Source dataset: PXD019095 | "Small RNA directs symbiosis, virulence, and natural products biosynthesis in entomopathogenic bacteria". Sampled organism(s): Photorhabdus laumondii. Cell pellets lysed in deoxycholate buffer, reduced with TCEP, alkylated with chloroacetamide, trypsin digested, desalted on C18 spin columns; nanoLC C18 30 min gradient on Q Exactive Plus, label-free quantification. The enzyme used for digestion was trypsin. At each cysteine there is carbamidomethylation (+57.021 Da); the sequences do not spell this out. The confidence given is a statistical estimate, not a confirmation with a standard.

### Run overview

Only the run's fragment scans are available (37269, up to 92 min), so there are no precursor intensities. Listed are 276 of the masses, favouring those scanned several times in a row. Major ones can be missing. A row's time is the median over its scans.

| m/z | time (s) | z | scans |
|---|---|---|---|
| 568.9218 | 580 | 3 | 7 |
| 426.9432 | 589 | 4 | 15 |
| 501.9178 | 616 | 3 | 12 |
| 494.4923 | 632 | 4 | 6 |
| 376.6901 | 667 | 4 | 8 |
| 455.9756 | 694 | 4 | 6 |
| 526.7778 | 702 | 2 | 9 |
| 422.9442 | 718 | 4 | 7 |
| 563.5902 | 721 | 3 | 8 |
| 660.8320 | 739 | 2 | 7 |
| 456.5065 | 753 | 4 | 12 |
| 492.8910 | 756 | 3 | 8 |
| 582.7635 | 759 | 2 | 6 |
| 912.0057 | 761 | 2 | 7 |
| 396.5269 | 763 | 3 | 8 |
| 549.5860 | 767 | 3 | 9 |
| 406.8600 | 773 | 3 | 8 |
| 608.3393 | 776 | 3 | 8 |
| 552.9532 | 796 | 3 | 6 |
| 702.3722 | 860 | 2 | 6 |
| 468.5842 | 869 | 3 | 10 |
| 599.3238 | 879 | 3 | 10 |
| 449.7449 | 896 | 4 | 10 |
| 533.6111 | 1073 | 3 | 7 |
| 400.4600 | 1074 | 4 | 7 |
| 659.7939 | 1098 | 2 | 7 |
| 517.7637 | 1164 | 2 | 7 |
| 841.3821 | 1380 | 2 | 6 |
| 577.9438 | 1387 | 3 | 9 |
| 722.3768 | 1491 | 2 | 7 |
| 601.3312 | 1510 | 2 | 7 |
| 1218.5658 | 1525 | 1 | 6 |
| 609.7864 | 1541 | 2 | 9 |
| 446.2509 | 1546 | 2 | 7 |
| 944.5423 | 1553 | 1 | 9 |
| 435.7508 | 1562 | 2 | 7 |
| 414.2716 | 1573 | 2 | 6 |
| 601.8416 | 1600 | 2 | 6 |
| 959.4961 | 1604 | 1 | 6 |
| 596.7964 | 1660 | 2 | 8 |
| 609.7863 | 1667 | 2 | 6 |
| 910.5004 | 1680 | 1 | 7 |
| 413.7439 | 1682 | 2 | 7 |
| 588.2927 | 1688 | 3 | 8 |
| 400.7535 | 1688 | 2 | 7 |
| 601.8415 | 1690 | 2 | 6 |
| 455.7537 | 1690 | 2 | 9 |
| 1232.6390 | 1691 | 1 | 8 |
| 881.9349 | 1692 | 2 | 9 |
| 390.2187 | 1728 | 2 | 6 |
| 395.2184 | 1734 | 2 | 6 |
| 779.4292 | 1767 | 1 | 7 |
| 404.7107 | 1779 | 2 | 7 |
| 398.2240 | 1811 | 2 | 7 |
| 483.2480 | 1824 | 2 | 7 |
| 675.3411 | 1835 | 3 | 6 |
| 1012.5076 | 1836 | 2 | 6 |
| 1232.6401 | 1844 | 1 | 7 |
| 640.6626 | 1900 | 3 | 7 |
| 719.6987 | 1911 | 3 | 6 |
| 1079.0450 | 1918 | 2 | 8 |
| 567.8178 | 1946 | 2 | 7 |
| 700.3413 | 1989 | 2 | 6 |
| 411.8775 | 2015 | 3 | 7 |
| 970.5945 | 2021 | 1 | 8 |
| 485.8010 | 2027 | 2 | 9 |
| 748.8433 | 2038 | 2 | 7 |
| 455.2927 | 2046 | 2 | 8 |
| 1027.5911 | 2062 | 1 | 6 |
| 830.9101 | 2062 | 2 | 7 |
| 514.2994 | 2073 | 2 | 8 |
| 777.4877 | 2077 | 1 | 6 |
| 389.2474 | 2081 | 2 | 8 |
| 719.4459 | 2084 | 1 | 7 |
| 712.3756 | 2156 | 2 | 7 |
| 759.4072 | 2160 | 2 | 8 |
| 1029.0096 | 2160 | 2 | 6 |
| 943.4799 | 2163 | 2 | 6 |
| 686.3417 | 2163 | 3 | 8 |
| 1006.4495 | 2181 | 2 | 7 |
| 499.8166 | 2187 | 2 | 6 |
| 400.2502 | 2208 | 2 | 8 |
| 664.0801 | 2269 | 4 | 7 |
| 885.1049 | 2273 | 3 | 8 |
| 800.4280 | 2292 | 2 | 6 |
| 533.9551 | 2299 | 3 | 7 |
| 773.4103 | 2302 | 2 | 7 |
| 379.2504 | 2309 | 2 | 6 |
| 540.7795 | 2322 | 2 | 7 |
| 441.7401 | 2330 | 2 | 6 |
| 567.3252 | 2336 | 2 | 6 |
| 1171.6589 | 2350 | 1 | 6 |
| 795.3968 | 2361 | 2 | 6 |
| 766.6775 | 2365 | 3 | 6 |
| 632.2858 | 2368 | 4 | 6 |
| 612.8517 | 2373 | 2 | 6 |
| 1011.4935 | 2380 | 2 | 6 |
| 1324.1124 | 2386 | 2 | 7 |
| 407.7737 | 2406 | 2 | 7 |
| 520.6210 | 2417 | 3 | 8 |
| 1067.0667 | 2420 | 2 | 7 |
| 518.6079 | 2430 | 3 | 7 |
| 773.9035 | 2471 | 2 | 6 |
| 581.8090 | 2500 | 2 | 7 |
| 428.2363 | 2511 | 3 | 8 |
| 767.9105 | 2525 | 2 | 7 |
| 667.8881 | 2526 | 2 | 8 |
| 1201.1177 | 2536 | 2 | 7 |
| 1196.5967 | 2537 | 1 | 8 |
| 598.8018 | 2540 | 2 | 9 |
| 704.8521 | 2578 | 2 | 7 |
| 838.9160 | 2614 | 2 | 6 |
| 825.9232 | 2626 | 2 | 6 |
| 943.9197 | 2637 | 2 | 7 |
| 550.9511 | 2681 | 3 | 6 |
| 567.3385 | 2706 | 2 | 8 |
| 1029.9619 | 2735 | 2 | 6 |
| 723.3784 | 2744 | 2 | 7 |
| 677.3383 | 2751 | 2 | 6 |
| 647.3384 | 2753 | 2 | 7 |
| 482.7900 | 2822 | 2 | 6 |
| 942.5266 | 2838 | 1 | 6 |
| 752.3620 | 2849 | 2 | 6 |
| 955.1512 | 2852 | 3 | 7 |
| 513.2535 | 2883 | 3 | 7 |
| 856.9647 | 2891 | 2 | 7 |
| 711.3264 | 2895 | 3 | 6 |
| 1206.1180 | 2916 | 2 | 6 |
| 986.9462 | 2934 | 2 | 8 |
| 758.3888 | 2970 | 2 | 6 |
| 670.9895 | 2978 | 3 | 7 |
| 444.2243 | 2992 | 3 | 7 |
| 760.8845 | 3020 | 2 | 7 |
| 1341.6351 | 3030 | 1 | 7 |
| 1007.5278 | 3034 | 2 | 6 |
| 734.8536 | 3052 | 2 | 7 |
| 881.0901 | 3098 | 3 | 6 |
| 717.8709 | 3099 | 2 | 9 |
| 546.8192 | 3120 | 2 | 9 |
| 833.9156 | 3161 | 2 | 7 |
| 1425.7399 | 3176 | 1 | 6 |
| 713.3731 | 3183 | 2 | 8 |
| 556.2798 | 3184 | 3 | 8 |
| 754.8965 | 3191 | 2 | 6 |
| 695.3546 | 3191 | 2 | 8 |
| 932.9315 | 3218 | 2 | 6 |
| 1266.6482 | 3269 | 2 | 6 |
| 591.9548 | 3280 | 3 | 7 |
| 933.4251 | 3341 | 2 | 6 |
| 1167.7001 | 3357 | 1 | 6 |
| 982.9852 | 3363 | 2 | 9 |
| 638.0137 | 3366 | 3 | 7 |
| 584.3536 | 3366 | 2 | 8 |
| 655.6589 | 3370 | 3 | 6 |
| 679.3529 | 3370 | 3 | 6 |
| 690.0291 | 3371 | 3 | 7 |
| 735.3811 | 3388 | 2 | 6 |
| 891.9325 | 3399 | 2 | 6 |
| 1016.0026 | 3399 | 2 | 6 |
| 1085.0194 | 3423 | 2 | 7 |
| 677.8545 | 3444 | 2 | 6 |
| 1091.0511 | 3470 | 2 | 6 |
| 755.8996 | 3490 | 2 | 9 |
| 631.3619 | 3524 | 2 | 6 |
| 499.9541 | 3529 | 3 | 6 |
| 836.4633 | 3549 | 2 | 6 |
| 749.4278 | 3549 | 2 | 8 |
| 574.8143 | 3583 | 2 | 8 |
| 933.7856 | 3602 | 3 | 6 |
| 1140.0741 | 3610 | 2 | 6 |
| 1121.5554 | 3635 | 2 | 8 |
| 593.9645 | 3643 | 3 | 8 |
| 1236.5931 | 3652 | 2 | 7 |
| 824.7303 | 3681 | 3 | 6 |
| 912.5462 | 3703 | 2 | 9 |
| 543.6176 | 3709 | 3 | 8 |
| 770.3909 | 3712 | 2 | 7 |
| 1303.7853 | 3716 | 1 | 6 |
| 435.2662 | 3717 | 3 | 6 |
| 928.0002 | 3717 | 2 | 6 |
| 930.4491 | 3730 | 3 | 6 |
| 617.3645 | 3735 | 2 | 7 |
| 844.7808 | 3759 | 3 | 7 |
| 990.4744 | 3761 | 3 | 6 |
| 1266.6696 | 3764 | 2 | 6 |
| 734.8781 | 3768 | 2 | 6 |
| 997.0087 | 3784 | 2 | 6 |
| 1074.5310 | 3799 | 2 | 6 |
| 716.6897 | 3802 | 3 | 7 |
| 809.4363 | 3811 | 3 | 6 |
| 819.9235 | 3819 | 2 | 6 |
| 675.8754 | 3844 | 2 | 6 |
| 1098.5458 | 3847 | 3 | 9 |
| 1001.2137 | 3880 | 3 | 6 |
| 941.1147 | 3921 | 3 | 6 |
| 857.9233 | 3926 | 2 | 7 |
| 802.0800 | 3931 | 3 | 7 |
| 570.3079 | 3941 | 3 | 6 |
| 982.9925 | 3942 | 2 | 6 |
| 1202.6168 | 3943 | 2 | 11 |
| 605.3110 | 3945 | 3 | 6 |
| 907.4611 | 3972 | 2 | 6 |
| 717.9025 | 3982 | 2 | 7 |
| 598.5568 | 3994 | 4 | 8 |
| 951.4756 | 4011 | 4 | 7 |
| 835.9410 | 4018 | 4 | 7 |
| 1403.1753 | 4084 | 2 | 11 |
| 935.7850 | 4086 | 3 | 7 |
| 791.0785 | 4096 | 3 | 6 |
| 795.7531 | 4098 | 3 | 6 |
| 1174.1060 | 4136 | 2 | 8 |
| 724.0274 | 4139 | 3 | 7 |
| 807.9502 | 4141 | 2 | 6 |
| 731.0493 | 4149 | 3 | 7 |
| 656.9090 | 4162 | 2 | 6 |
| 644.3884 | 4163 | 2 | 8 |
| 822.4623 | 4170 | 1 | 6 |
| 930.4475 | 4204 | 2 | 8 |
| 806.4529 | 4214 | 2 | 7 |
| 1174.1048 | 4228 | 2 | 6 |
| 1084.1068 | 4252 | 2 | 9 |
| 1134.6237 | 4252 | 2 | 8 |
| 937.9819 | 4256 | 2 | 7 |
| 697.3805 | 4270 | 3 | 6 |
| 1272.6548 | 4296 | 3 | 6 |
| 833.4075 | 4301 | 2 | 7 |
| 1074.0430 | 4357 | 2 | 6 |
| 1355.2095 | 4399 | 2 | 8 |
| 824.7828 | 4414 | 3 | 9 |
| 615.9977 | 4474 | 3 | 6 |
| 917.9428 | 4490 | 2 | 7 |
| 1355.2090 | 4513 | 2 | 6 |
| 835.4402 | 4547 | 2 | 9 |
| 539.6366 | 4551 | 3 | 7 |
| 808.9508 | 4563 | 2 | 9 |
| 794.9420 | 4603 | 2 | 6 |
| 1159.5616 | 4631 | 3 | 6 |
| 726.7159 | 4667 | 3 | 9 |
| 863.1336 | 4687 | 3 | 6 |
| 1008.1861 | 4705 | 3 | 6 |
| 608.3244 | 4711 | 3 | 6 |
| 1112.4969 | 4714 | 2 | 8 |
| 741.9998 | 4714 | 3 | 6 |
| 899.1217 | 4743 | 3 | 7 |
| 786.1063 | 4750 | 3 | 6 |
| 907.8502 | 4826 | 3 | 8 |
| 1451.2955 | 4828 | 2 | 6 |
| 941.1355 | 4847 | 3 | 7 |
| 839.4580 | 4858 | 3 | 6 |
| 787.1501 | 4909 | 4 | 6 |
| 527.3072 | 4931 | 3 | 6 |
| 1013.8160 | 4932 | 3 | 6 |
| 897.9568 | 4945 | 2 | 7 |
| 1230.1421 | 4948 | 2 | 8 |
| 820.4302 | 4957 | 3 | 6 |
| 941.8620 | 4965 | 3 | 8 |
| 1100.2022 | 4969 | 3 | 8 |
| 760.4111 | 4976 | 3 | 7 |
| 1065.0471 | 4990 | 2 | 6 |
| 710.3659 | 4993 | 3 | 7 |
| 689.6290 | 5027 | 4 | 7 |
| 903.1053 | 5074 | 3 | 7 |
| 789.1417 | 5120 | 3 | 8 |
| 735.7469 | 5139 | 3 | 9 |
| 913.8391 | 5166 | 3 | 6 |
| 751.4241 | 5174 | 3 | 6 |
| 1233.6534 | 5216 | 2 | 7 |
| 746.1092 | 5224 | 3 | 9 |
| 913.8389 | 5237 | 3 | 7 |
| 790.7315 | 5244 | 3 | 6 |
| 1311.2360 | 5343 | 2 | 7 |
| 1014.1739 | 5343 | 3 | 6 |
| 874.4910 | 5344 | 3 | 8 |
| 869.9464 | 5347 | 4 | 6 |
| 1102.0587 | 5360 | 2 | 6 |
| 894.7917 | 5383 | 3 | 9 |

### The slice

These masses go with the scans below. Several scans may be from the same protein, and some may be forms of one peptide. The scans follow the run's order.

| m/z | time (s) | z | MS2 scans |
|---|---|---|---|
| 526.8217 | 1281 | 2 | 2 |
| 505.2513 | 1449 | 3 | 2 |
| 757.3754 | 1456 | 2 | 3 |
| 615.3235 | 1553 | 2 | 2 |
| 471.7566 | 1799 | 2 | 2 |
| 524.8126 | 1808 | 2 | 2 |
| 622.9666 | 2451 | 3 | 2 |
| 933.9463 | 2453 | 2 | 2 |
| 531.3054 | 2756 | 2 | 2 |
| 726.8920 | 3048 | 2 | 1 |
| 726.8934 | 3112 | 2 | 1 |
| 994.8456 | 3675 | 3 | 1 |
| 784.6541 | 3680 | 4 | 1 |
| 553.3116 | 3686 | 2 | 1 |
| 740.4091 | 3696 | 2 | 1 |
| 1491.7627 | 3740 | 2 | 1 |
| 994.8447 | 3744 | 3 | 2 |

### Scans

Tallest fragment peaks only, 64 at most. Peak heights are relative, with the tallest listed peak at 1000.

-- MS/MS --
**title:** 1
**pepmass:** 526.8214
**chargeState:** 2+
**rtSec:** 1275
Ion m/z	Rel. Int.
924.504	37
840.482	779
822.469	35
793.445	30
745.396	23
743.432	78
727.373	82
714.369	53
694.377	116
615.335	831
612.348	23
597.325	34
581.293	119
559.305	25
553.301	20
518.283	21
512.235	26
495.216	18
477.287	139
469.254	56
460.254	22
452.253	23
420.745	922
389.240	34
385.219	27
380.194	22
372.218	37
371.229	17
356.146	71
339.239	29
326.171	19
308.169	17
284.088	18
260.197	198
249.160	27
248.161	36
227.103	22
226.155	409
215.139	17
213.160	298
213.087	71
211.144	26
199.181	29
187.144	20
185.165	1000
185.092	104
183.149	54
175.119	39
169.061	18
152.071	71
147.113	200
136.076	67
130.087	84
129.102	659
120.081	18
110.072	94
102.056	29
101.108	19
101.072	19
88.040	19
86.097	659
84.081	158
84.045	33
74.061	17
Shortlist:
1. VLPKPEELK (confidence 0.99)
Ion assignments: 84.05 Imm-E-H2O, 84.08 Imm-K-NH3, 86.10 Imm-L/I, 101.11 Imm-K, 102.06 Imm-E, 129.10 y1-H2O, 130.09 y1-NH3, 147.11 y1, 185.17 a2, 211.14 b4-NH3++, 213.16 b2, 226.16 int(PK), 227.10 int(PE), 260.20 y2, 308.17 y5++, 339.24 int(LPK), 356.15 int(PEE), 371.23 y3-H2O, 372.22 y6++, 389.24 y3, 420.75 y7++, 452.25 int(PKPE), 477.29 y8++, 518.28 y4, 581.29 int(PKPEE), 597.33 y5-H2O, 615.34 y5, 694.38 int(PKPEEL), 743.43 y6, 793.45 b7, 822.47 y7-H2O, 840.48 y7
Probable second peptide in the scan: DPLDNLHTK (2+, m/z 526.77): 213.09 b2, 248.16 y2, 326.17 b3, 385.22 y3, 612.35 y5, 727.37 y6

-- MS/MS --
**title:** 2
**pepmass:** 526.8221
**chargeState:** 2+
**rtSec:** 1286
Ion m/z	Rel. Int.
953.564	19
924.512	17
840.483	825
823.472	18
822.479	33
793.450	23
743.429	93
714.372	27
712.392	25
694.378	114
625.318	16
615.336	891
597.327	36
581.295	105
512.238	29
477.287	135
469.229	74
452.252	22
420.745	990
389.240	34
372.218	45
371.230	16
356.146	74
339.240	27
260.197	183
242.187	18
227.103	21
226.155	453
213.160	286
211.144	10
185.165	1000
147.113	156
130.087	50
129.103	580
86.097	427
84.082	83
The same precursor as scan 1 and at about the same time. Recurring here: scan 1's y2, y3, y5, y6, y6++, y7, y7++ and y8++.
Shortlist:
1. VLPKPEELK (confidence 0.99)
Ion assignments: 84.08 Imm-K-NH3, 86.10 Imm-L/I, 129.10 y1-H2O, 130.09 y1-NH3, 147.11 y1, 185.17 a2, 211.14 b4-NH3++, 213.16 b2, 226.16 int(PK), 227.10 int(PE), 242.19 y2-H2O, 260.20 y2, 339.24 int(LPK), 356.15 int(PEE), 371.23 y3-H2O, 372.22 y6++, 389.24 y3, 420.75 y7++, 452.25 int(PKPE), 469.23 int(PEEL), 477.29 y8++, 581.30 int(PKPEE), 597.33 y5-H2O, 615.34 y5, 694.38 int(PKPEEL), 743.43 y6, 793.45 b7, 822.48 y7-H2O, 823.47 y7-H2O 13C, 840.48 y7, 953.56 y8

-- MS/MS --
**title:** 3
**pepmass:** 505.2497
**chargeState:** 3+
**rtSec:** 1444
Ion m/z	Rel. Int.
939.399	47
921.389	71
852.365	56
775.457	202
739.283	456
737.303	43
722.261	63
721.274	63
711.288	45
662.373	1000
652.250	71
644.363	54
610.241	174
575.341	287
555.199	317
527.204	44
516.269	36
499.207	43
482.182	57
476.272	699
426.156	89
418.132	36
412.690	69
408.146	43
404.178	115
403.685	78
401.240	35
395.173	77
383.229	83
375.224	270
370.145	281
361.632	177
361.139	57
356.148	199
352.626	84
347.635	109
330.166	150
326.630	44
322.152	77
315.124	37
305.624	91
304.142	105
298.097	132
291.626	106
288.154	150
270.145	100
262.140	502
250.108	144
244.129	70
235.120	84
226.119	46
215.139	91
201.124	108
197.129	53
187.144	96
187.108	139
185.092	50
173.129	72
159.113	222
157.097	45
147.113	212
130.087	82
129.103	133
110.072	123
Shortlist:
1. SPHCQELSVTLDK (confidence 0.99)
Ion assignments: 110.07 Imm-H, 129.10 y1-H2O, 130.09 y1-NH3, 147.11 y1, 157.10 a2, 159.11 int(SV-CO), 173.13 int(LS-CO), 185.09 b2, 187.11 int(SV), 187.14 int(TL-CO), 197.13 int(TL-H2O), 201.12 int(LS), 215.14 int(TL), 235.12 int(PH), 244.13 y2-H2O, 262.14 y2, 270.15 int(SVT-H2O), 288.15 int(SVT), 298.10 int(HC), 304.14 b3-H2O, 305.62 b5++, 322.15 b3, 330.17 int(ELS), 361.14 b6-H2O++, 361.63 b6-NH3++, 370.15 b6++, 375.22 y3, 401.24 int(LSVT), 426.16 int(HCQ), 476.27 y4, 482.18 b4, 555.20 int(HCQE), 575.34 y5, 610.24 b5, 644.36 y6-H2O, 652.25 int(PHCQE), 662.37 y6, 711.29 a6, 721.27 b6-H2O, 722.26 b6-NH3, 739.28 b6, 775.46 y7, 852.37 b7, 921.39 b8-H2O, 939.40 b8

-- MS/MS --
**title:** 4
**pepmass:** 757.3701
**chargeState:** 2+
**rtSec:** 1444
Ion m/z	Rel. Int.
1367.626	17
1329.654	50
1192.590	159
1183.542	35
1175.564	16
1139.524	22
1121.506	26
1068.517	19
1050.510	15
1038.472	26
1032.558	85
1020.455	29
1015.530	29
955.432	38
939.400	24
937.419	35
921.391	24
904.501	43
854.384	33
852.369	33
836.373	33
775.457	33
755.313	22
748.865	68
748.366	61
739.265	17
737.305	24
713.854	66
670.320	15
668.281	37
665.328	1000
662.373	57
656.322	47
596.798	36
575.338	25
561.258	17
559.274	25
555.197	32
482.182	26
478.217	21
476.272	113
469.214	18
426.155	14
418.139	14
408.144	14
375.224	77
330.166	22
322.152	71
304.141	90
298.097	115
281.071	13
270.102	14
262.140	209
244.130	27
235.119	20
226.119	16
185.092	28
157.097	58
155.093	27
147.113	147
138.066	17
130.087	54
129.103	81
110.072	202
Same neutral mass as scan 3, in a different charge state and at about the same time. Shared peaks include scan 3's b8, y1, y2, y3, y4, y5, y6 and y7.
Shortlist:
1. SPHCQELSVTLDK (confidence 0.99)
Ion assignments: 110.07 Imm-H, 129.10 y1-H2O, 130.09 y1-NH3, 147.11 y1, 157.10 a2, 185.09 b2, 235.12 int(PH), 244.13 y2-H2O, 262.14 y2, 270.10 int(HC-CO), 298.10 int(HC), 304.14 b3-H2O, 322.15 b3, 330.17 int(ELS), 375.22 y3, 418.14 int(CQE), 426.16 int(HCQ), 476.27 y4, 482.18 b4, 555.20 int(HCQE), 561.26 b10-H2O++, 575.34 y5, 596.80 y10++, 656.32 y11-H2O++, 662.37 y6, 665.33 y11++, 713.85 y12++, 748.37 precursor-H2O++, 748.87 precursor-H2O++ 13C, 775.46 y7, 852.37 b7, 904.50 y8, 921.39 b8-H2O, 939.40 b8, 1015.53 y9-NH3, 1020.46 b9-H2O, 1032.56 y9, 1038.47 b9, 1121.51 b10-H2O, 1139.52 b10, 1175.56 y10-NH3, 1192.59 y10, 1329.65 y11, 1367.63 b12

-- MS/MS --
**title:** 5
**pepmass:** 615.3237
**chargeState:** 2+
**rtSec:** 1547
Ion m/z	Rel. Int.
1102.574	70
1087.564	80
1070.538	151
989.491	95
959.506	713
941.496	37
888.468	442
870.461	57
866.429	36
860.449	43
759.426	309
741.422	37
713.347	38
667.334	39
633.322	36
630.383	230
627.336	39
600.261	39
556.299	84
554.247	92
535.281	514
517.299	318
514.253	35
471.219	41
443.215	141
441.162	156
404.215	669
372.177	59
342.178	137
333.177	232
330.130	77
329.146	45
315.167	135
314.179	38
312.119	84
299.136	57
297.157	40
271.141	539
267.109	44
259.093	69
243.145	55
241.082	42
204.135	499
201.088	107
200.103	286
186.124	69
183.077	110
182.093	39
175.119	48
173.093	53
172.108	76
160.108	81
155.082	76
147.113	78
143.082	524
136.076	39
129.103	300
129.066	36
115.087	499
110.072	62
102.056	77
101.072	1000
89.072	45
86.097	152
Shortlist:
1. AAQAEELIAEGK (confidence 0.99)
Ion assignments: 86.10 Imm-L/I, 101.07 Imm-Q, 102.06 Imm-E, 115.09 a2, 129.10 y1-H2O, 143.08 b2, 147.11 y1, 172.11 int(AQ-CO), 173.09 int(AE-CO), 183.08 int(AE-H2O), 186.12 y2-H2O, 200.10 int(AQ), 201.09 int(AE), 204.14 y2, 241.08 int(EE-H2O), 243.15 a3, 259.09 int(EE), 271.14 b3, 312.12 int(AEE-H2O), 314.18 a4, 315.17 y3-H2O, 329.15 int(QAE), 330.13 int(AEE), 333.18 y3, 342.18 b4, 372.18 int(EEL), 404.22 y4, 443.22 int(AEEL), 471.22 b5, 517.30 y5, 535.28 y10-H2O++, 600.26 b6, 630.38 y6, 713.35 b7, 741.42 y7-H2O, 759.43 y7, 870.46 y8-H2O, 888.47 y8, 941.50 y9-H2O, 959.51 y9, 1070.54 y10-NH3, 1087.56 y10

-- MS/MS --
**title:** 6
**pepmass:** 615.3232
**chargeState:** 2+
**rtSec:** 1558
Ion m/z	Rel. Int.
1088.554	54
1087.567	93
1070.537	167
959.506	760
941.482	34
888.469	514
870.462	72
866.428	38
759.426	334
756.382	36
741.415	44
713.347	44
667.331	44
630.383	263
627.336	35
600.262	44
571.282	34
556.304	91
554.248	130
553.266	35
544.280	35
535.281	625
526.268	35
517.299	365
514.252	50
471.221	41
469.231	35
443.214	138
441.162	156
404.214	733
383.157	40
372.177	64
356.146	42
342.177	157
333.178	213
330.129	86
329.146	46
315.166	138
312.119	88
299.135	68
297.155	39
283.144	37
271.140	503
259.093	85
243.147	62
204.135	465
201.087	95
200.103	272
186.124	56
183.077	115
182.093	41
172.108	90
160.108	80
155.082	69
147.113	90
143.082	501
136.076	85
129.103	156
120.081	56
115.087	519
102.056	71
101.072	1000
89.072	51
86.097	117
Same precursor as scan 5 and at about the same time. Recurring here: that scan's y3, y4, y5, y6, y7, y8, y9 and y10.
Shortlist:
1. AAQAEELIAEGK (confidence 0.99)
Ion assignments: 86.10 Imm-L/I, 101.07 Imm-Q, 102.06 Imm-E, 115.09 a2, 129.10 y1-H2O, 143.08 b2, 147.11 y1, 172.11 int(AQ-CO), 183.08 int(AE-H2O), 186.12 y2-H2O, 200.10 int(AQ), 201.09 int(AE), 204.14 y2, 243.15 a3, 259.09 int(EE), 271.14 b3, 312.12 int(AEE-H2O), 315.17 y3-H2O, 329.15 int(QAE), 330.13 int(AEE), 333.18 y3, 342.18 b4, 372.18 int(EEL), 404.21 y4, 443.21 int(AEEL), 471.22 b5, 517.30 y5, 535.28 y10-H2O++, 544.28 y10++, 600.26 b6, 630.38 y6, 713.35 b7, 741.42 y7-H2O, 759.43 y7, 870.46 y8-H2O, 888.47 y8, 959.51 y9, 1070.54 y10-NH3, 1087.57 y10, 1088.55 y10 13C

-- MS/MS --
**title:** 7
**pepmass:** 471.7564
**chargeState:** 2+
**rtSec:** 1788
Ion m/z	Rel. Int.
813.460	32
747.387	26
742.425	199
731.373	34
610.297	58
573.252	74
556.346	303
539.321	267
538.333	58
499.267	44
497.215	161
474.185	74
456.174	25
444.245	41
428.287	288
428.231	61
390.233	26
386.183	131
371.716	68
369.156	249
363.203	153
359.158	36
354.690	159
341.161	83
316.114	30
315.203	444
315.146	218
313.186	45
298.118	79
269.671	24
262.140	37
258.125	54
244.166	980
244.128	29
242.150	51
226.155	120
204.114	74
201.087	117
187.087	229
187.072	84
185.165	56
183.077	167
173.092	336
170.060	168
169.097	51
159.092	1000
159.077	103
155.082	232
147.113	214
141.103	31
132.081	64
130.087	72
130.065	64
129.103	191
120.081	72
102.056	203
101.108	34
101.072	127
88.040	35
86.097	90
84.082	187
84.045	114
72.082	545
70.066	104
Shortlist:
1. EAWQLAPK (confidence 0.99)
Ion assignments: 70.07 Imm-P, 84.05 Imm-E-H2O, 84.08 Imm-K-NH3, 86.10 Imm-L/I, 101.07 Imm-Q, 101.11 Imm-K, 102.06 a1, 129.10 y1-H2O, 130.09 y1-NH3, 141.10 int(AP-CO), 147.11 y1, 159.09 Imm-W, 169.10 int(AP), 173.09 a2, 183.08 b2-H2O, 201.09 b2, 226.16 y2-H2O, 242.15 int(QL), 244.17 y2, 258.13 int(AW), 313.19 int(QLA), 315.15 int(WQ), 315.20 y3, 363.20 y6-NH3++, 369.16 b3-H2O, 371.72 y6++, 386.18 int(AWQ), 428.23 int(WQL), 428.29 y4, 497.22 b4-H2O, 499.27 int(AWQL), 539.32 y5-NH3, 556.35 y5, 610.30 b5-H2O, 742.43 y6, 813.46 y7

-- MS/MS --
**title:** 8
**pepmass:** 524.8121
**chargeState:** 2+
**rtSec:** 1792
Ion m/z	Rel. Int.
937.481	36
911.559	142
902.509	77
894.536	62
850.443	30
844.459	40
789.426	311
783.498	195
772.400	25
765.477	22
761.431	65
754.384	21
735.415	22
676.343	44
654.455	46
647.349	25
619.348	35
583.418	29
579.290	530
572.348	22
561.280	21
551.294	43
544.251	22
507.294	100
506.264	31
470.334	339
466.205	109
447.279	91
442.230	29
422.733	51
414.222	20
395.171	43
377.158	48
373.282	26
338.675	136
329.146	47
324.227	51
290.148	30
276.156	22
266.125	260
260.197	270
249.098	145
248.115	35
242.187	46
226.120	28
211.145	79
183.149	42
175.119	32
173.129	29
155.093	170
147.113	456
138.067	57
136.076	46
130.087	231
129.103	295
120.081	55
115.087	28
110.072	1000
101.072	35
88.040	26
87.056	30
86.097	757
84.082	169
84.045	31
Shortlist:
1. HQEALPLLK (confidence 0.99)
Ion assignments: 84.05 Imm-E-H2O, 84.08 Imm-K-NH3, 86.10 Imm-L/I, 101.07 Imm-Q, 110.07 Imm-H, 129.10 y1-H2O, 130.09 y1-NH3, 147.11 y1, 183.15 int(LP-CO), 211.15 int(LP), 242.19 y2-H2O, 248.12 b2-H2O, 249.10 b2-NH3, 260.20 y2, 266.13 b2, 290.15 b5++, 324.23 int(LPL), 329.15 int(QEA), 338.68 b6++, 373.28 y3, 377.16 b3-H2O, 395.17 b3, 442.23 int(QEAL), 447.28 y8-H2O++, 466.21 b4, 470.33 y4, 551.29 a5, 561.28 b5-H2O, 579.29 b5, 583.42 y5, 654.46 y6, 676.34 b6, 761.43 a7, 772.40 b7-NH3, 783.50 y7, 789.43 b7, 894.54 y8-NH3, 902.51 b8, 911.56 y8
Probable second peptide in the scan: LSDYGVQLR (2+, m/z 525.78): 175.12 y1, 572.35 y5, 735.42 y6, 850.44 y7, 937.48 y8

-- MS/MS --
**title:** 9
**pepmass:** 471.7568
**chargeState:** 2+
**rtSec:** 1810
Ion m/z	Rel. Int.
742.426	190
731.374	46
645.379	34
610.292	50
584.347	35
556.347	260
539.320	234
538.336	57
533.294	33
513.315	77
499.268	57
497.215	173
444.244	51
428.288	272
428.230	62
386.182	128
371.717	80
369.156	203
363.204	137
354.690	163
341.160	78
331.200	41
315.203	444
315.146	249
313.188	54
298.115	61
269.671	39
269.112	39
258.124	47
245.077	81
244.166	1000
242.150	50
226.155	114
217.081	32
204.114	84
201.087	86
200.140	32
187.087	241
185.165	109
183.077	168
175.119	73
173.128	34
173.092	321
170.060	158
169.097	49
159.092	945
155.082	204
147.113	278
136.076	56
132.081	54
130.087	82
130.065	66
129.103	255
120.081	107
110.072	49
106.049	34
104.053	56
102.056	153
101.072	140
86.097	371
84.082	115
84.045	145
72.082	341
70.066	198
The same precursor as scan 7 and at about the same time. The peaks in common include that scan's b2, y1, y2, y3, y4, y5, y6 and y6++.
Shortlist:
1. EAWQLAPK (confidence 0.99)
Ion assignments: 70.07 Imm-P, 84.05 Imm-E-H2O, 84.08 Imm-K-NH3, 86.10 Imm-L/I, 101.07 Imm-Q, 102.06 a1, 129.10 y1-H2O, 130.09 y1-NH3, 147.11 y1, 159.09 Imm-W, 169.10 int(AP), 173.09 a2, 183.08 b2-H2O, 201.09 b2, 226.16 y2-H2O, 242.15 int(QL), 244.17 y2, 258.12 int(AW), 313.19 int(QLA), 315.15 int(WQ), 315.20 y3, 363.20 y6-NH3++, 369.16 b3-H2O, 371.72 y6++, 386.18 int(AWQ), 428.23 int(WQL), 428.29 y4, 497.22 b4-H2O, 499.27 int(AWQL), 539.32 y5-NH3, 556.35 y5, 742.43 y6

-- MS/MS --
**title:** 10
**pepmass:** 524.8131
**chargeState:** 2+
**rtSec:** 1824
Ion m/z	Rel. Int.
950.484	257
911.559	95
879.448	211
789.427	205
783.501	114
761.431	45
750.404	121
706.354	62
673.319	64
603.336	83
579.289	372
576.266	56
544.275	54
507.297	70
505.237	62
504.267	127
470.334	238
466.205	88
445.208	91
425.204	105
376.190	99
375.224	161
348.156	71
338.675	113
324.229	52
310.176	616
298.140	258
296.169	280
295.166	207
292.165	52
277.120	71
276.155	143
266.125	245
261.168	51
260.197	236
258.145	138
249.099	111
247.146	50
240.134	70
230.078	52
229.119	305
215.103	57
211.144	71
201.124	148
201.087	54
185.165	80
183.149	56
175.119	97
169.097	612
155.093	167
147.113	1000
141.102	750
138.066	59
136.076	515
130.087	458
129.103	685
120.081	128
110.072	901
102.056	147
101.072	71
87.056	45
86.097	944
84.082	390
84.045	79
The same precursor as scan 8. The peaks in common include that scan's b5, b6++, b7, y1, y2, y4, y7 and y8.
Shortlist:
1. HQEALPLLK (confidence 0.99)
Ion assignments: 84.05 Imm-E-H2O, 84.08 Imm-K-NH3, 86.10 Imm-L/I, 101.07 Imm-Q, 102.06 Imm-E, 110.07 Imm-H, 129.10 y1-H2O, 130.09 y1-NH3, 147.11 y1, 249.10 b2-NH3, 260.20 y2, 266.13 b2, 324.23 int(LPL), 338.68 b6++, 466.21 b4, 470.33 y4, 579.29 b5, 761.43 a7, 783.50 y7, 789.43 b7, 911.56 y8

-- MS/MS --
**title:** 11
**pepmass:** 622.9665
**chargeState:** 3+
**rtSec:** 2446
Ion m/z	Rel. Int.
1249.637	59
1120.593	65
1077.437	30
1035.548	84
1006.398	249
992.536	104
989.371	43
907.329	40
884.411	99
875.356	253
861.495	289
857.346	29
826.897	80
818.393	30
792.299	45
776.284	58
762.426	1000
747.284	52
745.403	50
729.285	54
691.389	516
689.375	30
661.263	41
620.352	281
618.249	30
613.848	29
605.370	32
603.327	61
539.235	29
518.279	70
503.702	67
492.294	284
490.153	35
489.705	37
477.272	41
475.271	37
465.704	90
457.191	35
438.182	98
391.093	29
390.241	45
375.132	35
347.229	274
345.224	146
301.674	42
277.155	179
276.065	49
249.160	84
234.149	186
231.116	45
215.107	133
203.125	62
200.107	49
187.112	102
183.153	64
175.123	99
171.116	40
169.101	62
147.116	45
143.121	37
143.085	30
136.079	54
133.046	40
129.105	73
Shortlist:
1. VDCDKEQMVAAQFGLR (confidence 0.99)
Ion assignments: 133.05 Imm-C(cam), 143.09 int(AA), 143.12 int(VA-CO), 171.12 int(VA), 200.11 int(AQ), 203.13 int(MV-CO), 231.12 int(MV), 276.07 int(DC), 345.22 y3, 375.13 b3, 391.09 int(DCD), 438.18 b7++, 475.27 y4-NH3, 492.29 y4, 503.70 b8++, 603.33 y5-NH3, 618.25 b5, 620.35 y5, 689.38 y12++, 691.39 y6, 729.29 b6-H2O, 745.40 y7-NH3, 762.43 y7, 818.39 y14-NH3++, 826.90 y14++, 857.35 b7-H2O, 861.50 y8, 875.36 b7, 884.41 y15++, 989.37 b8-NH3, 992.54 y9, 1006.40 b8, 1120.59 y10, 1249.64 y11

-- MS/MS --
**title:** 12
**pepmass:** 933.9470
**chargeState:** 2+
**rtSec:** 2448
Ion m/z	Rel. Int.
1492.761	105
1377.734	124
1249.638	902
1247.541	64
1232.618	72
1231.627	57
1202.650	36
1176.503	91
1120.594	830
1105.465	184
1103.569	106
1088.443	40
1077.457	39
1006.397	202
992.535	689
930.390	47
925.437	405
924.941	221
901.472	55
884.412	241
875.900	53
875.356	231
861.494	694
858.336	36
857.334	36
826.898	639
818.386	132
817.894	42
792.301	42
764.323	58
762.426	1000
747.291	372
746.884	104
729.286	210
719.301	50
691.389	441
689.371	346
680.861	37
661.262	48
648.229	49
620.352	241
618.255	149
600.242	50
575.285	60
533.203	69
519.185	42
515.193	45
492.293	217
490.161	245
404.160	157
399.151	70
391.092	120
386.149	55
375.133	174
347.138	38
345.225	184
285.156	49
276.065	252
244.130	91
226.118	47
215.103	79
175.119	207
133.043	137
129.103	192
The same neutral mass as scan 11, at another charge and at about the same time. The peaks in common include that scan's y7, y8, y9, y10, y11, y12++, y14++ and y15++.
Shortlist:
1. VDCDKEQMVAAQFGLR (confidence 0.99)
Ion assignments: 133.04 Imm-C(cam), 175.12 y1, 215.10 b2, 244.13 int(DK), 276.07 int(DC), 345.23 y3, 347.14 a3, 375.13 b3, 391.09 int(DCD), 404.16 int(CDK), 490.16 b4, 492.29 y4, 519.19 int(DCDK), 533.20 int(CDKE), 600.24 b5-H2O, 618.26 b5, 620.35 y5, 680.86 y12-NH3++, 689.37 y12++, 691.39 y6, 719.30 a6, 729.29 b6-H2O, 746.88 y13++, 747.29 b6, 762.43 y7, 817.89 y14-H2O++, 818.39 y14-NH3++, 826.90 y14++, 858.34 b7-NH3, 861.49 y8, 875.36 b7, 875.90 y15-NH3++, 884.41 y15++, 924.94 precursor-H2O++, 925.44 precursor-NH3++, 992.54 y9, 1006.40 b8, 1077.46 a9, 1088.44 b9-NH3, 1103.57 y10-NH3, 1105.47 b9, 1120.59 y10, 1176.50 b10, 1231.63 y11-H2O, 1232.62 y11-NH3, 1247.54 b11, 1249.64 y11, 1377.73 y12, 1492.76 y13

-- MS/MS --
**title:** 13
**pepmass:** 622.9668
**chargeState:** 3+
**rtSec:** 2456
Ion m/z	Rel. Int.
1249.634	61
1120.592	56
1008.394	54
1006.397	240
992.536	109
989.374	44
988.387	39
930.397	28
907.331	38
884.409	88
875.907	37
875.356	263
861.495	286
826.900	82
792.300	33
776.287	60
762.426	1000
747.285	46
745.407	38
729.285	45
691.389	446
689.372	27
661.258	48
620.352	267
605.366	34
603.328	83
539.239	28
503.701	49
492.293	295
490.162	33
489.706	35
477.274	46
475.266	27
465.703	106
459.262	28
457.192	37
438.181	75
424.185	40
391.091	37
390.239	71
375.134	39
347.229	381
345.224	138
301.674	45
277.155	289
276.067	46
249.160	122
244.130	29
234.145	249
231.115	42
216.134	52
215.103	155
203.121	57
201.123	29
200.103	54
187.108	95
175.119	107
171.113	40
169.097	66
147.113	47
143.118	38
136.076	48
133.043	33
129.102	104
Same neutral mass as scan 12, at another charge and at about the same time. The peaks in common include that scan's y7, y8, y9, y10, y11, y12++, y14++ and y15++.
Shortlist:
1. VDCDKEQMVAAQFGLR (confidence 0.99)
Ion assignments: 133.04 Imm-C(cam), 143.12 int(VA-CO), 171.11 int(VA), 175.12 y1, 187.11 a2, 200.10 int(AQ), 203.12 int(MV-CO), 215.10 b2, 216.13 int(DK-CO), 231.12 int(MV), 244.13 int(DK), 276.07 int(DC), 345.22 y3, 375.13 b3, 391.09 int(DCD), 438.18 b7++, 475.27 y4-NH3, 490.16 b4, 492.29 y4, 503.70 b8++, 603.33 y5-NH3, 620.35 y5, 689.37 y12++, 691.39 y6, 729.29 b6-H2O, 762.43 y7, 826.90 y14++, 861.50 y8, 875.36 b7, 875.91 y15-NH3++, 884.41 y15++, 988.39 b8-H2O, 989.37 b8-NH3, 992.54 y9, 1006.40 b8, 1120.59 y10, 1249.63 y11

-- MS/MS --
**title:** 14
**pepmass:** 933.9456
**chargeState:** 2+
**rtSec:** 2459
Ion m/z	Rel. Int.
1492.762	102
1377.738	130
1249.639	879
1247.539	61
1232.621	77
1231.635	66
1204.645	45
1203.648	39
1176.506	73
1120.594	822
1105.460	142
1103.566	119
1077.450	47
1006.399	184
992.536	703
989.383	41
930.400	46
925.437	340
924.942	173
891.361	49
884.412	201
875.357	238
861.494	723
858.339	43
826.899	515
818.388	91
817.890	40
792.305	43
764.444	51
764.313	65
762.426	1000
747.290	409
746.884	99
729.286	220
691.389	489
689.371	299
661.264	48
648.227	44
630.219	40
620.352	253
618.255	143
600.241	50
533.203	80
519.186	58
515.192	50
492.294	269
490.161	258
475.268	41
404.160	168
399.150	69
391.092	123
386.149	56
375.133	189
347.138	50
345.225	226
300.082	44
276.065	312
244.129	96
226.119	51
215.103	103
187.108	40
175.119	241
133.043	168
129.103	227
The same neutral mass as scan 11, at another charge and at about the same time. Shared peaks include scan 11's y7, y8, y9, y10, y11, y12++, y14++ and y15++.
Shortlist:
1. VDCDKEQMVAAQFGLR (confidence 0.99)
Ion assignments: 133.04 Imm-C(cam), 175.12 y1, 187.11 a2, 215.10 b2, 244.13 int(DK), 276.07 int(DC), 345.23 y3, 347.14 a3, 375.13 b3, 391.09 int(DCD), 404.16 int(CDK), 475.27 y4-NH3, 490.16 b4, 492.29 y4, 519.19 int(DCDK), 533.20 int(CDKE), 600.24 b5-H2O, 618.26 b5, 620.35 y5, 689.37 y12++, 691.39 y6, 729.29 b6-H2O, 746.88 y13++, 762.43 y7, 817.89 y14-H2O++, 818.39 y14-NH3++, 826.90 y14++, 858.34 b7-NH3, 861.49 y8, 875.36 b7, 884.41 y15++, 924.94 precursor-H2O++, 925.44 precursor-NH3++, 992.54 y9, 1006.40 b8, 1103.57 y10-NH3, 1105.46 b9, 1120.59 y10, 1176.51 b10, 1231.64 y11-H2O, 1232.62 y11-NH3, 1247.54 b11, 1249.64 y11, 1377.74 y12, 1492.76 y13

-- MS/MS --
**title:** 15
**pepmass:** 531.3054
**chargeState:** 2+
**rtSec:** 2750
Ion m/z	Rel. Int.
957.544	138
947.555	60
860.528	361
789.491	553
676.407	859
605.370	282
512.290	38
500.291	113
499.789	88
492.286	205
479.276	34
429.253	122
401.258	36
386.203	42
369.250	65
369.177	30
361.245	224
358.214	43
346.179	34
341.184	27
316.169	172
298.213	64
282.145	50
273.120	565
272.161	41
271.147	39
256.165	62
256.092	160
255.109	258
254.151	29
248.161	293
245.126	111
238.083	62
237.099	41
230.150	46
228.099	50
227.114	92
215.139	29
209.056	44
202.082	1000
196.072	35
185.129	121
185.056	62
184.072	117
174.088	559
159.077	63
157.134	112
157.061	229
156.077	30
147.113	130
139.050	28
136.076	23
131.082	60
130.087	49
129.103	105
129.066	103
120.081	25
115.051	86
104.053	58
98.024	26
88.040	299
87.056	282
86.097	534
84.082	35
Shortlist:
1. NSAIALMLTK (confidence 0.99)
Ion assignments: 84.08 Imm-K-NH3, 86.10 Imm-L/I, 87.06 a1, 104.05 Imm-M, 129.10 y1-H2O, 130.09 y1-NH3, 131.08 int(SA-CO), 147.11 y1, 157.13 int(AI-CO), 159.08 int(SA), 174.09 a2, 184.07 b2-H2O, 185.06 b2-NH3, 185.13 int(AI), 202.08 b2, 215.14 int(LT), 230.15 y2-H2O, 245.13 a3, 248.16 y2, 254.15 int(SAI-H2O), 255.11 b3-H2O, 256.09 b3-NH3, 256.17 int(AIA), 272.16 int(SAI), 273.12 b3, 298.21 int(IAL), 316.17 int(ALM), 346.18 int(MLT), 358.21 a4, 361.25 y3, 369.18 b4-NH3, 369.25 int(AIAL), 386.20 b4, 429.25 int(IALM), 492.29 y4, 605.37 y5, 676.41 y6, 789.49 y7, 860.53 y8, 947.56 y9

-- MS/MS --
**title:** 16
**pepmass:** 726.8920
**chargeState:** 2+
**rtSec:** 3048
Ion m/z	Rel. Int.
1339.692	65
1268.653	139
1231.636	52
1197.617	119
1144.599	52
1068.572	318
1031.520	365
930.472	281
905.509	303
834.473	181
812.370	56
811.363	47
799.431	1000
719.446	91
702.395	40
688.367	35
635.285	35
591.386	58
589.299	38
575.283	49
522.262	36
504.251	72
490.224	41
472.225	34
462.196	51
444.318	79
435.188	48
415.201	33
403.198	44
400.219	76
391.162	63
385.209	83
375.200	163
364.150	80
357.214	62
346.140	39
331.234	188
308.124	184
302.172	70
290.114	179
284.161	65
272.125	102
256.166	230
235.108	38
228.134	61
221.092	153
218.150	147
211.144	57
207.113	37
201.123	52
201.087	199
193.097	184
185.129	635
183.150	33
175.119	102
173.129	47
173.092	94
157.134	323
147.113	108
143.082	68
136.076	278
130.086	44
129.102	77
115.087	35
Shortlist:
1. LAAEYADQFILAK (confidence 0.99)
Ion assignments: 115.09 int(AA-CO), 129.10 y1-H2O, 130.09 y1-NH3, 136.08 Imm-Y, 143.08 int(AA), 147.11 y1, 157.13 a2, 173.09 int(AE-CO), 185.13 b2, 201.09 int(AE), 201.12 y2-NH3, 207.11 int(YA-CO), 218.15 y2, 235.11 int(YA), 256.17 b3, 272.13 int(AAE), 331.23 y3, 346.14 int(AEY-H2O), 357.21 a4, 364.15 int(AEY), 385.21 b4, 391.16 int(DQF), 435.19 int(AAEY), 444.32 y4, 462.20 int(ADQF), 504.25 int(DQFI), 591.39 y5, 719.45 y6, 834.47 y7, 905.51 y8, 1068.57 y9, 1197.62 y10, 1268.65 y11, 1339.69 y12

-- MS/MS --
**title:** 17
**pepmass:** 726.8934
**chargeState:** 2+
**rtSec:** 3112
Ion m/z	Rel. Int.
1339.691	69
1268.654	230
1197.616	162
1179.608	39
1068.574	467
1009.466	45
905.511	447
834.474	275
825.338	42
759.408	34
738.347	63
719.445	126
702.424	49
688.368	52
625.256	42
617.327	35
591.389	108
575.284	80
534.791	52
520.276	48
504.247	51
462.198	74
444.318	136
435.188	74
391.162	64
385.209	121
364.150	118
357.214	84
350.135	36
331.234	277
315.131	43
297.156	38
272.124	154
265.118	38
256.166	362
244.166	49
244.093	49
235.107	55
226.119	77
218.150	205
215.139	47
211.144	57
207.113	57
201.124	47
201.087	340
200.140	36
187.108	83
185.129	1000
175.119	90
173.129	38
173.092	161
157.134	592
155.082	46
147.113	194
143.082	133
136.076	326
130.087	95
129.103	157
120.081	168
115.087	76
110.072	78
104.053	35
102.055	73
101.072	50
The same precursor as scan 16. The peaks in common include that scan's y5, y6, y7, y8, y9, y10, y11 and y12.
Shortlist:
1. LAAEYADQFILAK (confidence 0.99)
Ion assignments: 101.07 Imm-Q, 102.06 Imm-E, 115.09 int(AA-CO), 120.08 Imm-F, 129.10 y1-H2O, 130.09 y1-NH3, 136.08 Imm-Y, 143.08 int(AA), 147.11 y1, 157.13 a2, 173.09 int(AE-CO), 185.13 b2, 200.14 y2-H2O, 201.09 int(AE), 201.12 y2-NH3, 207.11 int(YA-CO), 218.15 y2, 235.11 int(YA), 244.09 int(DQ), 256.17 b3, 272.12 int(AAE), 315.13 int(ADQ), 331.23 y3, 350.14 int(YAD), 357.21 a4, 364.15 int(AEY), 385.21 b4, 391.16 int(DQF), 435.19 int(AAEY), 444.32 y4, 462.20 int(ADQF), 504.25 int(DQFI), 534.79 y9++, 591.39 y5, 702.42 y6-NH3, 719.45 y6, 834.47 y7, 905.51 y8, 1009.47 b9, 1068.57 y9, 1179.61 y10-H2O, 1197.62 y10, 1268.65 y11, 1339.69 y12

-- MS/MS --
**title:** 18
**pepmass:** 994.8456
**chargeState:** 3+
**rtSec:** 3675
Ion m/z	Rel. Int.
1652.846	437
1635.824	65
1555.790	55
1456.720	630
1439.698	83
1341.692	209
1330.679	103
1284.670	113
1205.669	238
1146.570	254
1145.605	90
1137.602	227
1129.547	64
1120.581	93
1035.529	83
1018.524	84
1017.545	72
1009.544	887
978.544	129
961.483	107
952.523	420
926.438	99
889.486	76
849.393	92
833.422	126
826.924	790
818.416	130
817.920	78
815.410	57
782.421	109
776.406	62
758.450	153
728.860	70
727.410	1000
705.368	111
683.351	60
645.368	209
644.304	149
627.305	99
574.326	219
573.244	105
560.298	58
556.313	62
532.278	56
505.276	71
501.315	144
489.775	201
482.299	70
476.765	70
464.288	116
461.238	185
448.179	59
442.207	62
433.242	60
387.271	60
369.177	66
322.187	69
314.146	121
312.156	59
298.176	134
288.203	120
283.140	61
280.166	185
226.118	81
Shortlist:
1. AIPTVYIMQQGQPVDGFQGPQPENVIR (confidence 0.99)
Ion assignments: 226.12 int(QP), 280.17 int(PTV-H2O), 283.14 int(GQP), 288.20 y2, 298.18 int(PTV), 312.16 int(PVD), 314.15 int(QQG), 369.18 int(PVDG), 387.27 y3, 442.21 int(QQGQ), 448.18 int(DGFQ), 461.24 int(PTVY), 464.29 b5-H2O, 476.77 y8++, 482.30 b5, 501.32 y4, 505.28 y9++, 560.30 y10-H2O++, 574.33 int(PTVYI), 644.30 int(PVDGFQ), 705.37 int(PTVYIM), 727.41 y6, 728.86 y13++, 758.45 b7, 817.92 y15-H2O++, 818.42 y15-NH3++, 826.92 y15++, 889.49 b8, 952.52 y8, 1009.54 y9, 1017.55 b9, 1120.58 y10-NH3, 1137.60 y10, 1145.61 b10, 1284.67 y11, 1330.68 b12, 1341.69 y12, 1439.70 y13-NH3, 1456.72 y13, 1555.79 y14, 1635.82 y15-NH3, 1652.85 y15

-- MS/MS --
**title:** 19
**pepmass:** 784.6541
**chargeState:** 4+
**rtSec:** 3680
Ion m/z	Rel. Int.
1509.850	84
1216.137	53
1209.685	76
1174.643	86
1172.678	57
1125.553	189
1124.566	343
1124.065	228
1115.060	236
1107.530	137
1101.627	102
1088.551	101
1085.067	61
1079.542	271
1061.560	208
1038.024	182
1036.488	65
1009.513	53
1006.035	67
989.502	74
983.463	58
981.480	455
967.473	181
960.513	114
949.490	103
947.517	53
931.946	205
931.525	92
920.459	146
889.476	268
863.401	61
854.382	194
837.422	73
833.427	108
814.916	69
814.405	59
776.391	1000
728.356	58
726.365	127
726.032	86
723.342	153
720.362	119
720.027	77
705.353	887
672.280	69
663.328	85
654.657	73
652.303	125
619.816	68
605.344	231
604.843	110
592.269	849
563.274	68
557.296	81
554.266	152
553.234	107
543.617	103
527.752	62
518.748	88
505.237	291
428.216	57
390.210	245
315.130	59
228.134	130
Shortlist:
1. SEQHAVAMLSALSGQSHQVITAIAISDSQR (confidence 0.99)
Ion assignments: 228.13 int(QV), 390.21 y3, 505.24 y4, 518.75 b10-H2O++, 527.75 b10++, 553.23 b5, 554.27 b11-H2O++, 563.27 b11++, 592.27 y5, 619.82 b12++, 652.30 b6, 654.66 b19+++, 663.33 b13++, 705.35 y6, 723.34 b7, 726.03 b21+++, 726.37 b21+++ 13C, 776.39 y7, 854.38 b8, 889.48 y8, 931.95 b18++, 949.49 y18++, 960.51 y9, 967.47 b9, 981.48 b19++, 1006.04 y19++, 1036.49 b10-H2O, 1038.02 b20++, 1061.56 y10, 1079.54 b21-H2O++, 1085.07 y21++, 1088.55 b21++, 1107.53 b11-H2O, 1115.06 b22-H2O++, 1124.07 b22++, 1124.57 b22++ 13C, 1174.64 y11

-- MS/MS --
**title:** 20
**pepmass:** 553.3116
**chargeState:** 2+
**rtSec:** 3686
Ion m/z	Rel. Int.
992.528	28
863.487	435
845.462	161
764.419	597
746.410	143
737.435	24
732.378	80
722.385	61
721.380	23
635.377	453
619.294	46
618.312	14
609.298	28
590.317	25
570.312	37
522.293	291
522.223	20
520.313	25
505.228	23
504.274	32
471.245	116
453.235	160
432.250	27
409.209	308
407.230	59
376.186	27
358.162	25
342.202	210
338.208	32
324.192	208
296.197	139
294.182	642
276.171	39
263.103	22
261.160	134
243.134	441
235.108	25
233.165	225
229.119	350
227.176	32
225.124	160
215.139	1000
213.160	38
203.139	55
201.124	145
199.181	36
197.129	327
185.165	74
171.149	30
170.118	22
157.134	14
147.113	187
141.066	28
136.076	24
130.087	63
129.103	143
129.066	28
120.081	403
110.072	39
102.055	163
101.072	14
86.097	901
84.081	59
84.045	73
Shortlist:
1. ELVELLDFK (confidence 0.99)
Ion assignments: 84.05 Imm-E-H2O, 84.08 Imm-K-NH3, 86.10 Imm-L/I, 102.06 a1, 120.08 Imm-F, 129.10 y1-H2O, 130.09 y1-NH3, 147.11 y1, 185.17 int(LV-CO), 199.18 int(LL-CO), 201.12 int(VE-CO), 213.16 int(LV), 215.14 a2, 225.12 b2-H2O, 227.18 int(LL), 229.12 int(VE), 235.11 int(DF-CO), 243.13 b2, 263.10 int(DF), 276.17 y2-H2O, 294.18 y2, 324.19 b3-H2O, 342.20 b3, 376.19 int(LDF), 409.21 y3, 432.25 y7++, 453.24 b4-H2O, 471.25 b4, 522.29 y4, 635.38 y5, 746.41 y6-H2O, 764.42 y6, 863.49 y7

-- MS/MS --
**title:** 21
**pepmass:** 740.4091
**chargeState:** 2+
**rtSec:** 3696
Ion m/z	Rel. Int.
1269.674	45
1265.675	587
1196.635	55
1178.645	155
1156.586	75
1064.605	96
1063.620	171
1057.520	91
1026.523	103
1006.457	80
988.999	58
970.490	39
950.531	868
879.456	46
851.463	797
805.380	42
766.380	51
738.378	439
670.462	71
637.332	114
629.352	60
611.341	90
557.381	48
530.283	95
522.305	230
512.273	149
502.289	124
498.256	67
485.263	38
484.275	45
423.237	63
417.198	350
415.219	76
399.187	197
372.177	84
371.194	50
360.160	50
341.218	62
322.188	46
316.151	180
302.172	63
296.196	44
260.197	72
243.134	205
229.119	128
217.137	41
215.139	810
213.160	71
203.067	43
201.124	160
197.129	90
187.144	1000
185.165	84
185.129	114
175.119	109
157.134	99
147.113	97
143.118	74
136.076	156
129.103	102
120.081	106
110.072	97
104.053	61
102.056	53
Shortlist:
1. TLSDIVITDVTFR (confidence 0.99)
Ion assignments: 120.08 Imm-F, 175.12 y1, 185.17 int(IV-CO), 187.14 a2, 197.13 b2-H2O, 201.12 int(LS), 203.07 int(SD), 213.16 int(IV), 215.14 b2, 229.12 int(DI), 302.17 b3, 316.15 int(LSD), 322.19 y2, 399.19 b4-H2O, 415.22 int(SDIV), 417.20 b4, 423.24 y3, 502.29 a5, 512.27 b5-H2O, 522.31 y4, 530.28 b5, 611.34 b6-H2O, 629.35 b6, 637.33 y5, 738.38 y6, 851.46 y7, 950.53 y8, 1063.62 y9, 1178.65 y10, 1265.68 y11
Probable second peptide in the scan: ALVGIFLNDQYVK (2+, m/z 740.42): 147.11 y1, 185.13 b2, 341.22 b4, 766.38 y6, 879.46 y7, 1026.52 y8, 1196.64 y10

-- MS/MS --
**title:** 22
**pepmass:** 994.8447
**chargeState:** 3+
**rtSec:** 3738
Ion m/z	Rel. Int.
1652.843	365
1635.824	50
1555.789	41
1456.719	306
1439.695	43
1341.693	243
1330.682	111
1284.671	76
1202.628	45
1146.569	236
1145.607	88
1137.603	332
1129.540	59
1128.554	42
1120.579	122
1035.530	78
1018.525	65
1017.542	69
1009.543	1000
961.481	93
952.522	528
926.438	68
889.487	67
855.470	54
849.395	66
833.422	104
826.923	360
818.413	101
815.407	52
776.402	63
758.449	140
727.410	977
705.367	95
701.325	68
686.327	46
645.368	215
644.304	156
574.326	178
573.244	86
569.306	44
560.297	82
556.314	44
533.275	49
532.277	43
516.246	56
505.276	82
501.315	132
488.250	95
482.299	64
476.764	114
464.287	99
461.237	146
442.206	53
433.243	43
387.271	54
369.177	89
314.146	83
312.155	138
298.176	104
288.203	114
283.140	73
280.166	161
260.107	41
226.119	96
Same precursor as scan 18. Recurring here: scan 18's y9++, y10, y11, y12, y13, y14, y15 and y15++.
Shortlist:
1. AIPTVYIMQQGQPVDGFQGPQPENVIR (confidence 0.99)
Ion assignments: 226.12 int(QP), 260.11 int(MQ), 280.17 int(PTV-H2O), 283.14 int(GQP), 288.20 y2, 298.18 int(PTV), 312.16 int(PVD), 314.15 int(QQG), 369.18 int(PVDG), 387.27 y3, 442.21 int(QQGQ), 461.24 int(PTVY), 464.29 b5-H2O, 476.76 y8++, 482.30 b5, 501.32 y4, 505.28 y9++, 516.25 int(PVDGF), 560.30 y10-H2O++, 569.31 y10++, 574.33 int(PTVYI), 644.30 int(PVDGFQ), 645.37 b6, 705.37 int(PTVYIM), 727.41 y6, 758.45 b7, 818.41 y15-NH3++, 826.92 y15++, 855.47 y7, 889.49 b8, 952.52 y8, 1009.54 y9, 1017.54 b9, 1120.58 y10-NH3, 1137.60 y10, 1145.61 b10, 1202.63 b11, 1284.67 y11, 1330.68 b12, 1341.69 y12, 1439.70 y13-NH3, 1456.72 y13, 1555.79 y14, 1635.82 y15-NH3, 1652.84 y15

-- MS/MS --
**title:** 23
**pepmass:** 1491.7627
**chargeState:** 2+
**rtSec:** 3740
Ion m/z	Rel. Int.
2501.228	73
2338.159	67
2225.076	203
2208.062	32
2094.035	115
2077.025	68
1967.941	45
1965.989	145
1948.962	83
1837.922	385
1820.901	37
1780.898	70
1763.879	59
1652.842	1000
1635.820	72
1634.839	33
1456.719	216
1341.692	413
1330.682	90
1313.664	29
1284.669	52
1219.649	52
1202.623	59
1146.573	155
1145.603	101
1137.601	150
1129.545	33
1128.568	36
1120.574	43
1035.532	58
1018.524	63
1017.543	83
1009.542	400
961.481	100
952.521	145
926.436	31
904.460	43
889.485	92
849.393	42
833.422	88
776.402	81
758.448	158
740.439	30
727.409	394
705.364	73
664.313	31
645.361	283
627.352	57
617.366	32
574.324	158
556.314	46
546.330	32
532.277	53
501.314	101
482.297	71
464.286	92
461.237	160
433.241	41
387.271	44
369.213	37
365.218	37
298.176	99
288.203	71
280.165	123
Same neutral mass as scan 22, in a different charge state and at about the same time. The peaks in common include scan 22's y6, y8, y9, y10, y11, y12, y13 and y15.
Shortlist:
1. AIPTVYIMQQGQPVDGFQGPQPENVIR (confidence 0.99)
Ion assignments: 280.17 int(PTV-H2O), 288.20 y2, 298.18 int(PTV), 365.22 b4-H2O, 387.27 y3, 461.24 int(PTVY), 464.29 b5-H2O, 482.30 b5, 501.31 y4, 574.32 int(PTVYI), 617.37 a6, 627.35 b6-H2O, 645.36 b6, 705.36 int(PTVYIM), 727.41 y6, 740.44 b7-H2O, 758.45 b7, 889.49 b8, 952.52 y8, 1009.54 y9, 1017.54 b9, 1120.57 y10-NH3, 1128.57 b10-NH3, 1137.60 y10, 1145.60 b10, 1202.62 b11, 1284.67 y11, 1313.66 b12-NH3, 1330.68 b12, 1341.69 y12, 1456.72 y13, 1634.84 y15-H2O, 1635.82 y15-NH3, 1652.84 y15, 1763.88 y16-NH3, 1780.90 y16, 1820.90 y17-NH3, 1837.92 y17, 1948.96 y18-NH3, 1965.99 y18, 2077.03 y19-NH3, 2094.04 y19, 2208.06 y20-NH3, 2225.08 y20, 2338.16 y21, 2501.23 y22

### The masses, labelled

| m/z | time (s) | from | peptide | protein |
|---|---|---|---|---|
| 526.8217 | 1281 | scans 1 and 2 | VLPKPEELK | Tetratricopeptide repeat protein (A0A6L9JMS0) |
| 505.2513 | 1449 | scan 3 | SPHCQELSVTLDK | Tetratricopeptide repeat protein (A0A6L9JMS0) |
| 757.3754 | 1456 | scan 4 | SPHCQELSVTLDK | Tetratricopeptide repeat protein (A0A6L9JMS0) |
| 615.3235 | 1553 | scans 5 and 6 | AAQAEELIAEGK | Tetratricopeptide repeat protein (A0A6L9JMS0) |
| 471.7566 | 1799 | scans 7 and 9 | EAWQLAPK | Tetratricopeptide repeat protein (A0A6L9JMS0) |
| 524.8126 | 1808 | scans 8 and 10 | HQEALPLLK | Tetratricopeptide repeat protein (A0A6L9JMS0) |
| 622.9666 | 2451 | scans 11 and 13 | VDCDKEQMVAAQFGLR | Tetratricopeptide repeat protein (A0A6L9JMS0) |
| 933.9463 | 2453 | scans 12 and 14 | VDCDKEQMVAAQFGLR | Tetratricopeptide repeat protein (A0A6L9JMS0) |
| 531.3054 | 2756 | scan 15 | NSAIALMLTK | Tetratricopeptide repeat protein (A0A6L9JMS0) |
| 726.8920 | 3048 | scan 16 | LAAEYADQFILAK | Tetratricopeptide repeat protein (A0A6L9JMS0) |
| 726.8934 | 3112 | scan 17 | LAAEYADQFILAK | Tetratricopeptide repeat protein (A0A6L9JMS0) |
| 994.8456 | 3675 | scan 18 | AIPTVYIMQQGQPVDGFQGPQPENVIR | Tetratricopeptide repeat protein (A0A6L9JMS0) |
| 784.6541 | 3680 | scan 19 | SEQHAVAMLSALSGQSHQVITAIAISDSQR | plu4068 |
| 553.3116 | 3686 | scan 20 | ELVELLDFK | plu4068 |
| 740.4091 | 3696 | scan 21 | TLSDIVITDVTFR | plu4068 |
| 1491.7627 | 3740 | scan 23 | AIPTVYIMQQGQPVDGFQGPQPENVIR | Tetratricopeptide repeat protein (A0A6L9JMS0) |
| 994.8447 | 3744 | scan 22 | AIPTVYIMQQGQPVDGFQGPQPENVIR | Tetratricopeptide repeat protein (A0A6L9JMS0) |

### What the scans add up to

- Scans 1, 2, 3, 4, 5, 6, 7, 8, 9, 10, 11, 12, 13, 14, 15, 16, 17, 18, 22 and 23: 9 peptides of Tetratricopeptide repeat protein (GPY51_11315, A0A6L9JMS0). These scans cover residues 36-104 and 110-157 of its 285 residues.
- Scans 19, 20 and 21: 3 peptides of dTTP/UTP pyrophosphatase (plu4068, Q7N035). These scans cover residues 15-23 and 85-127 of its 195 residues.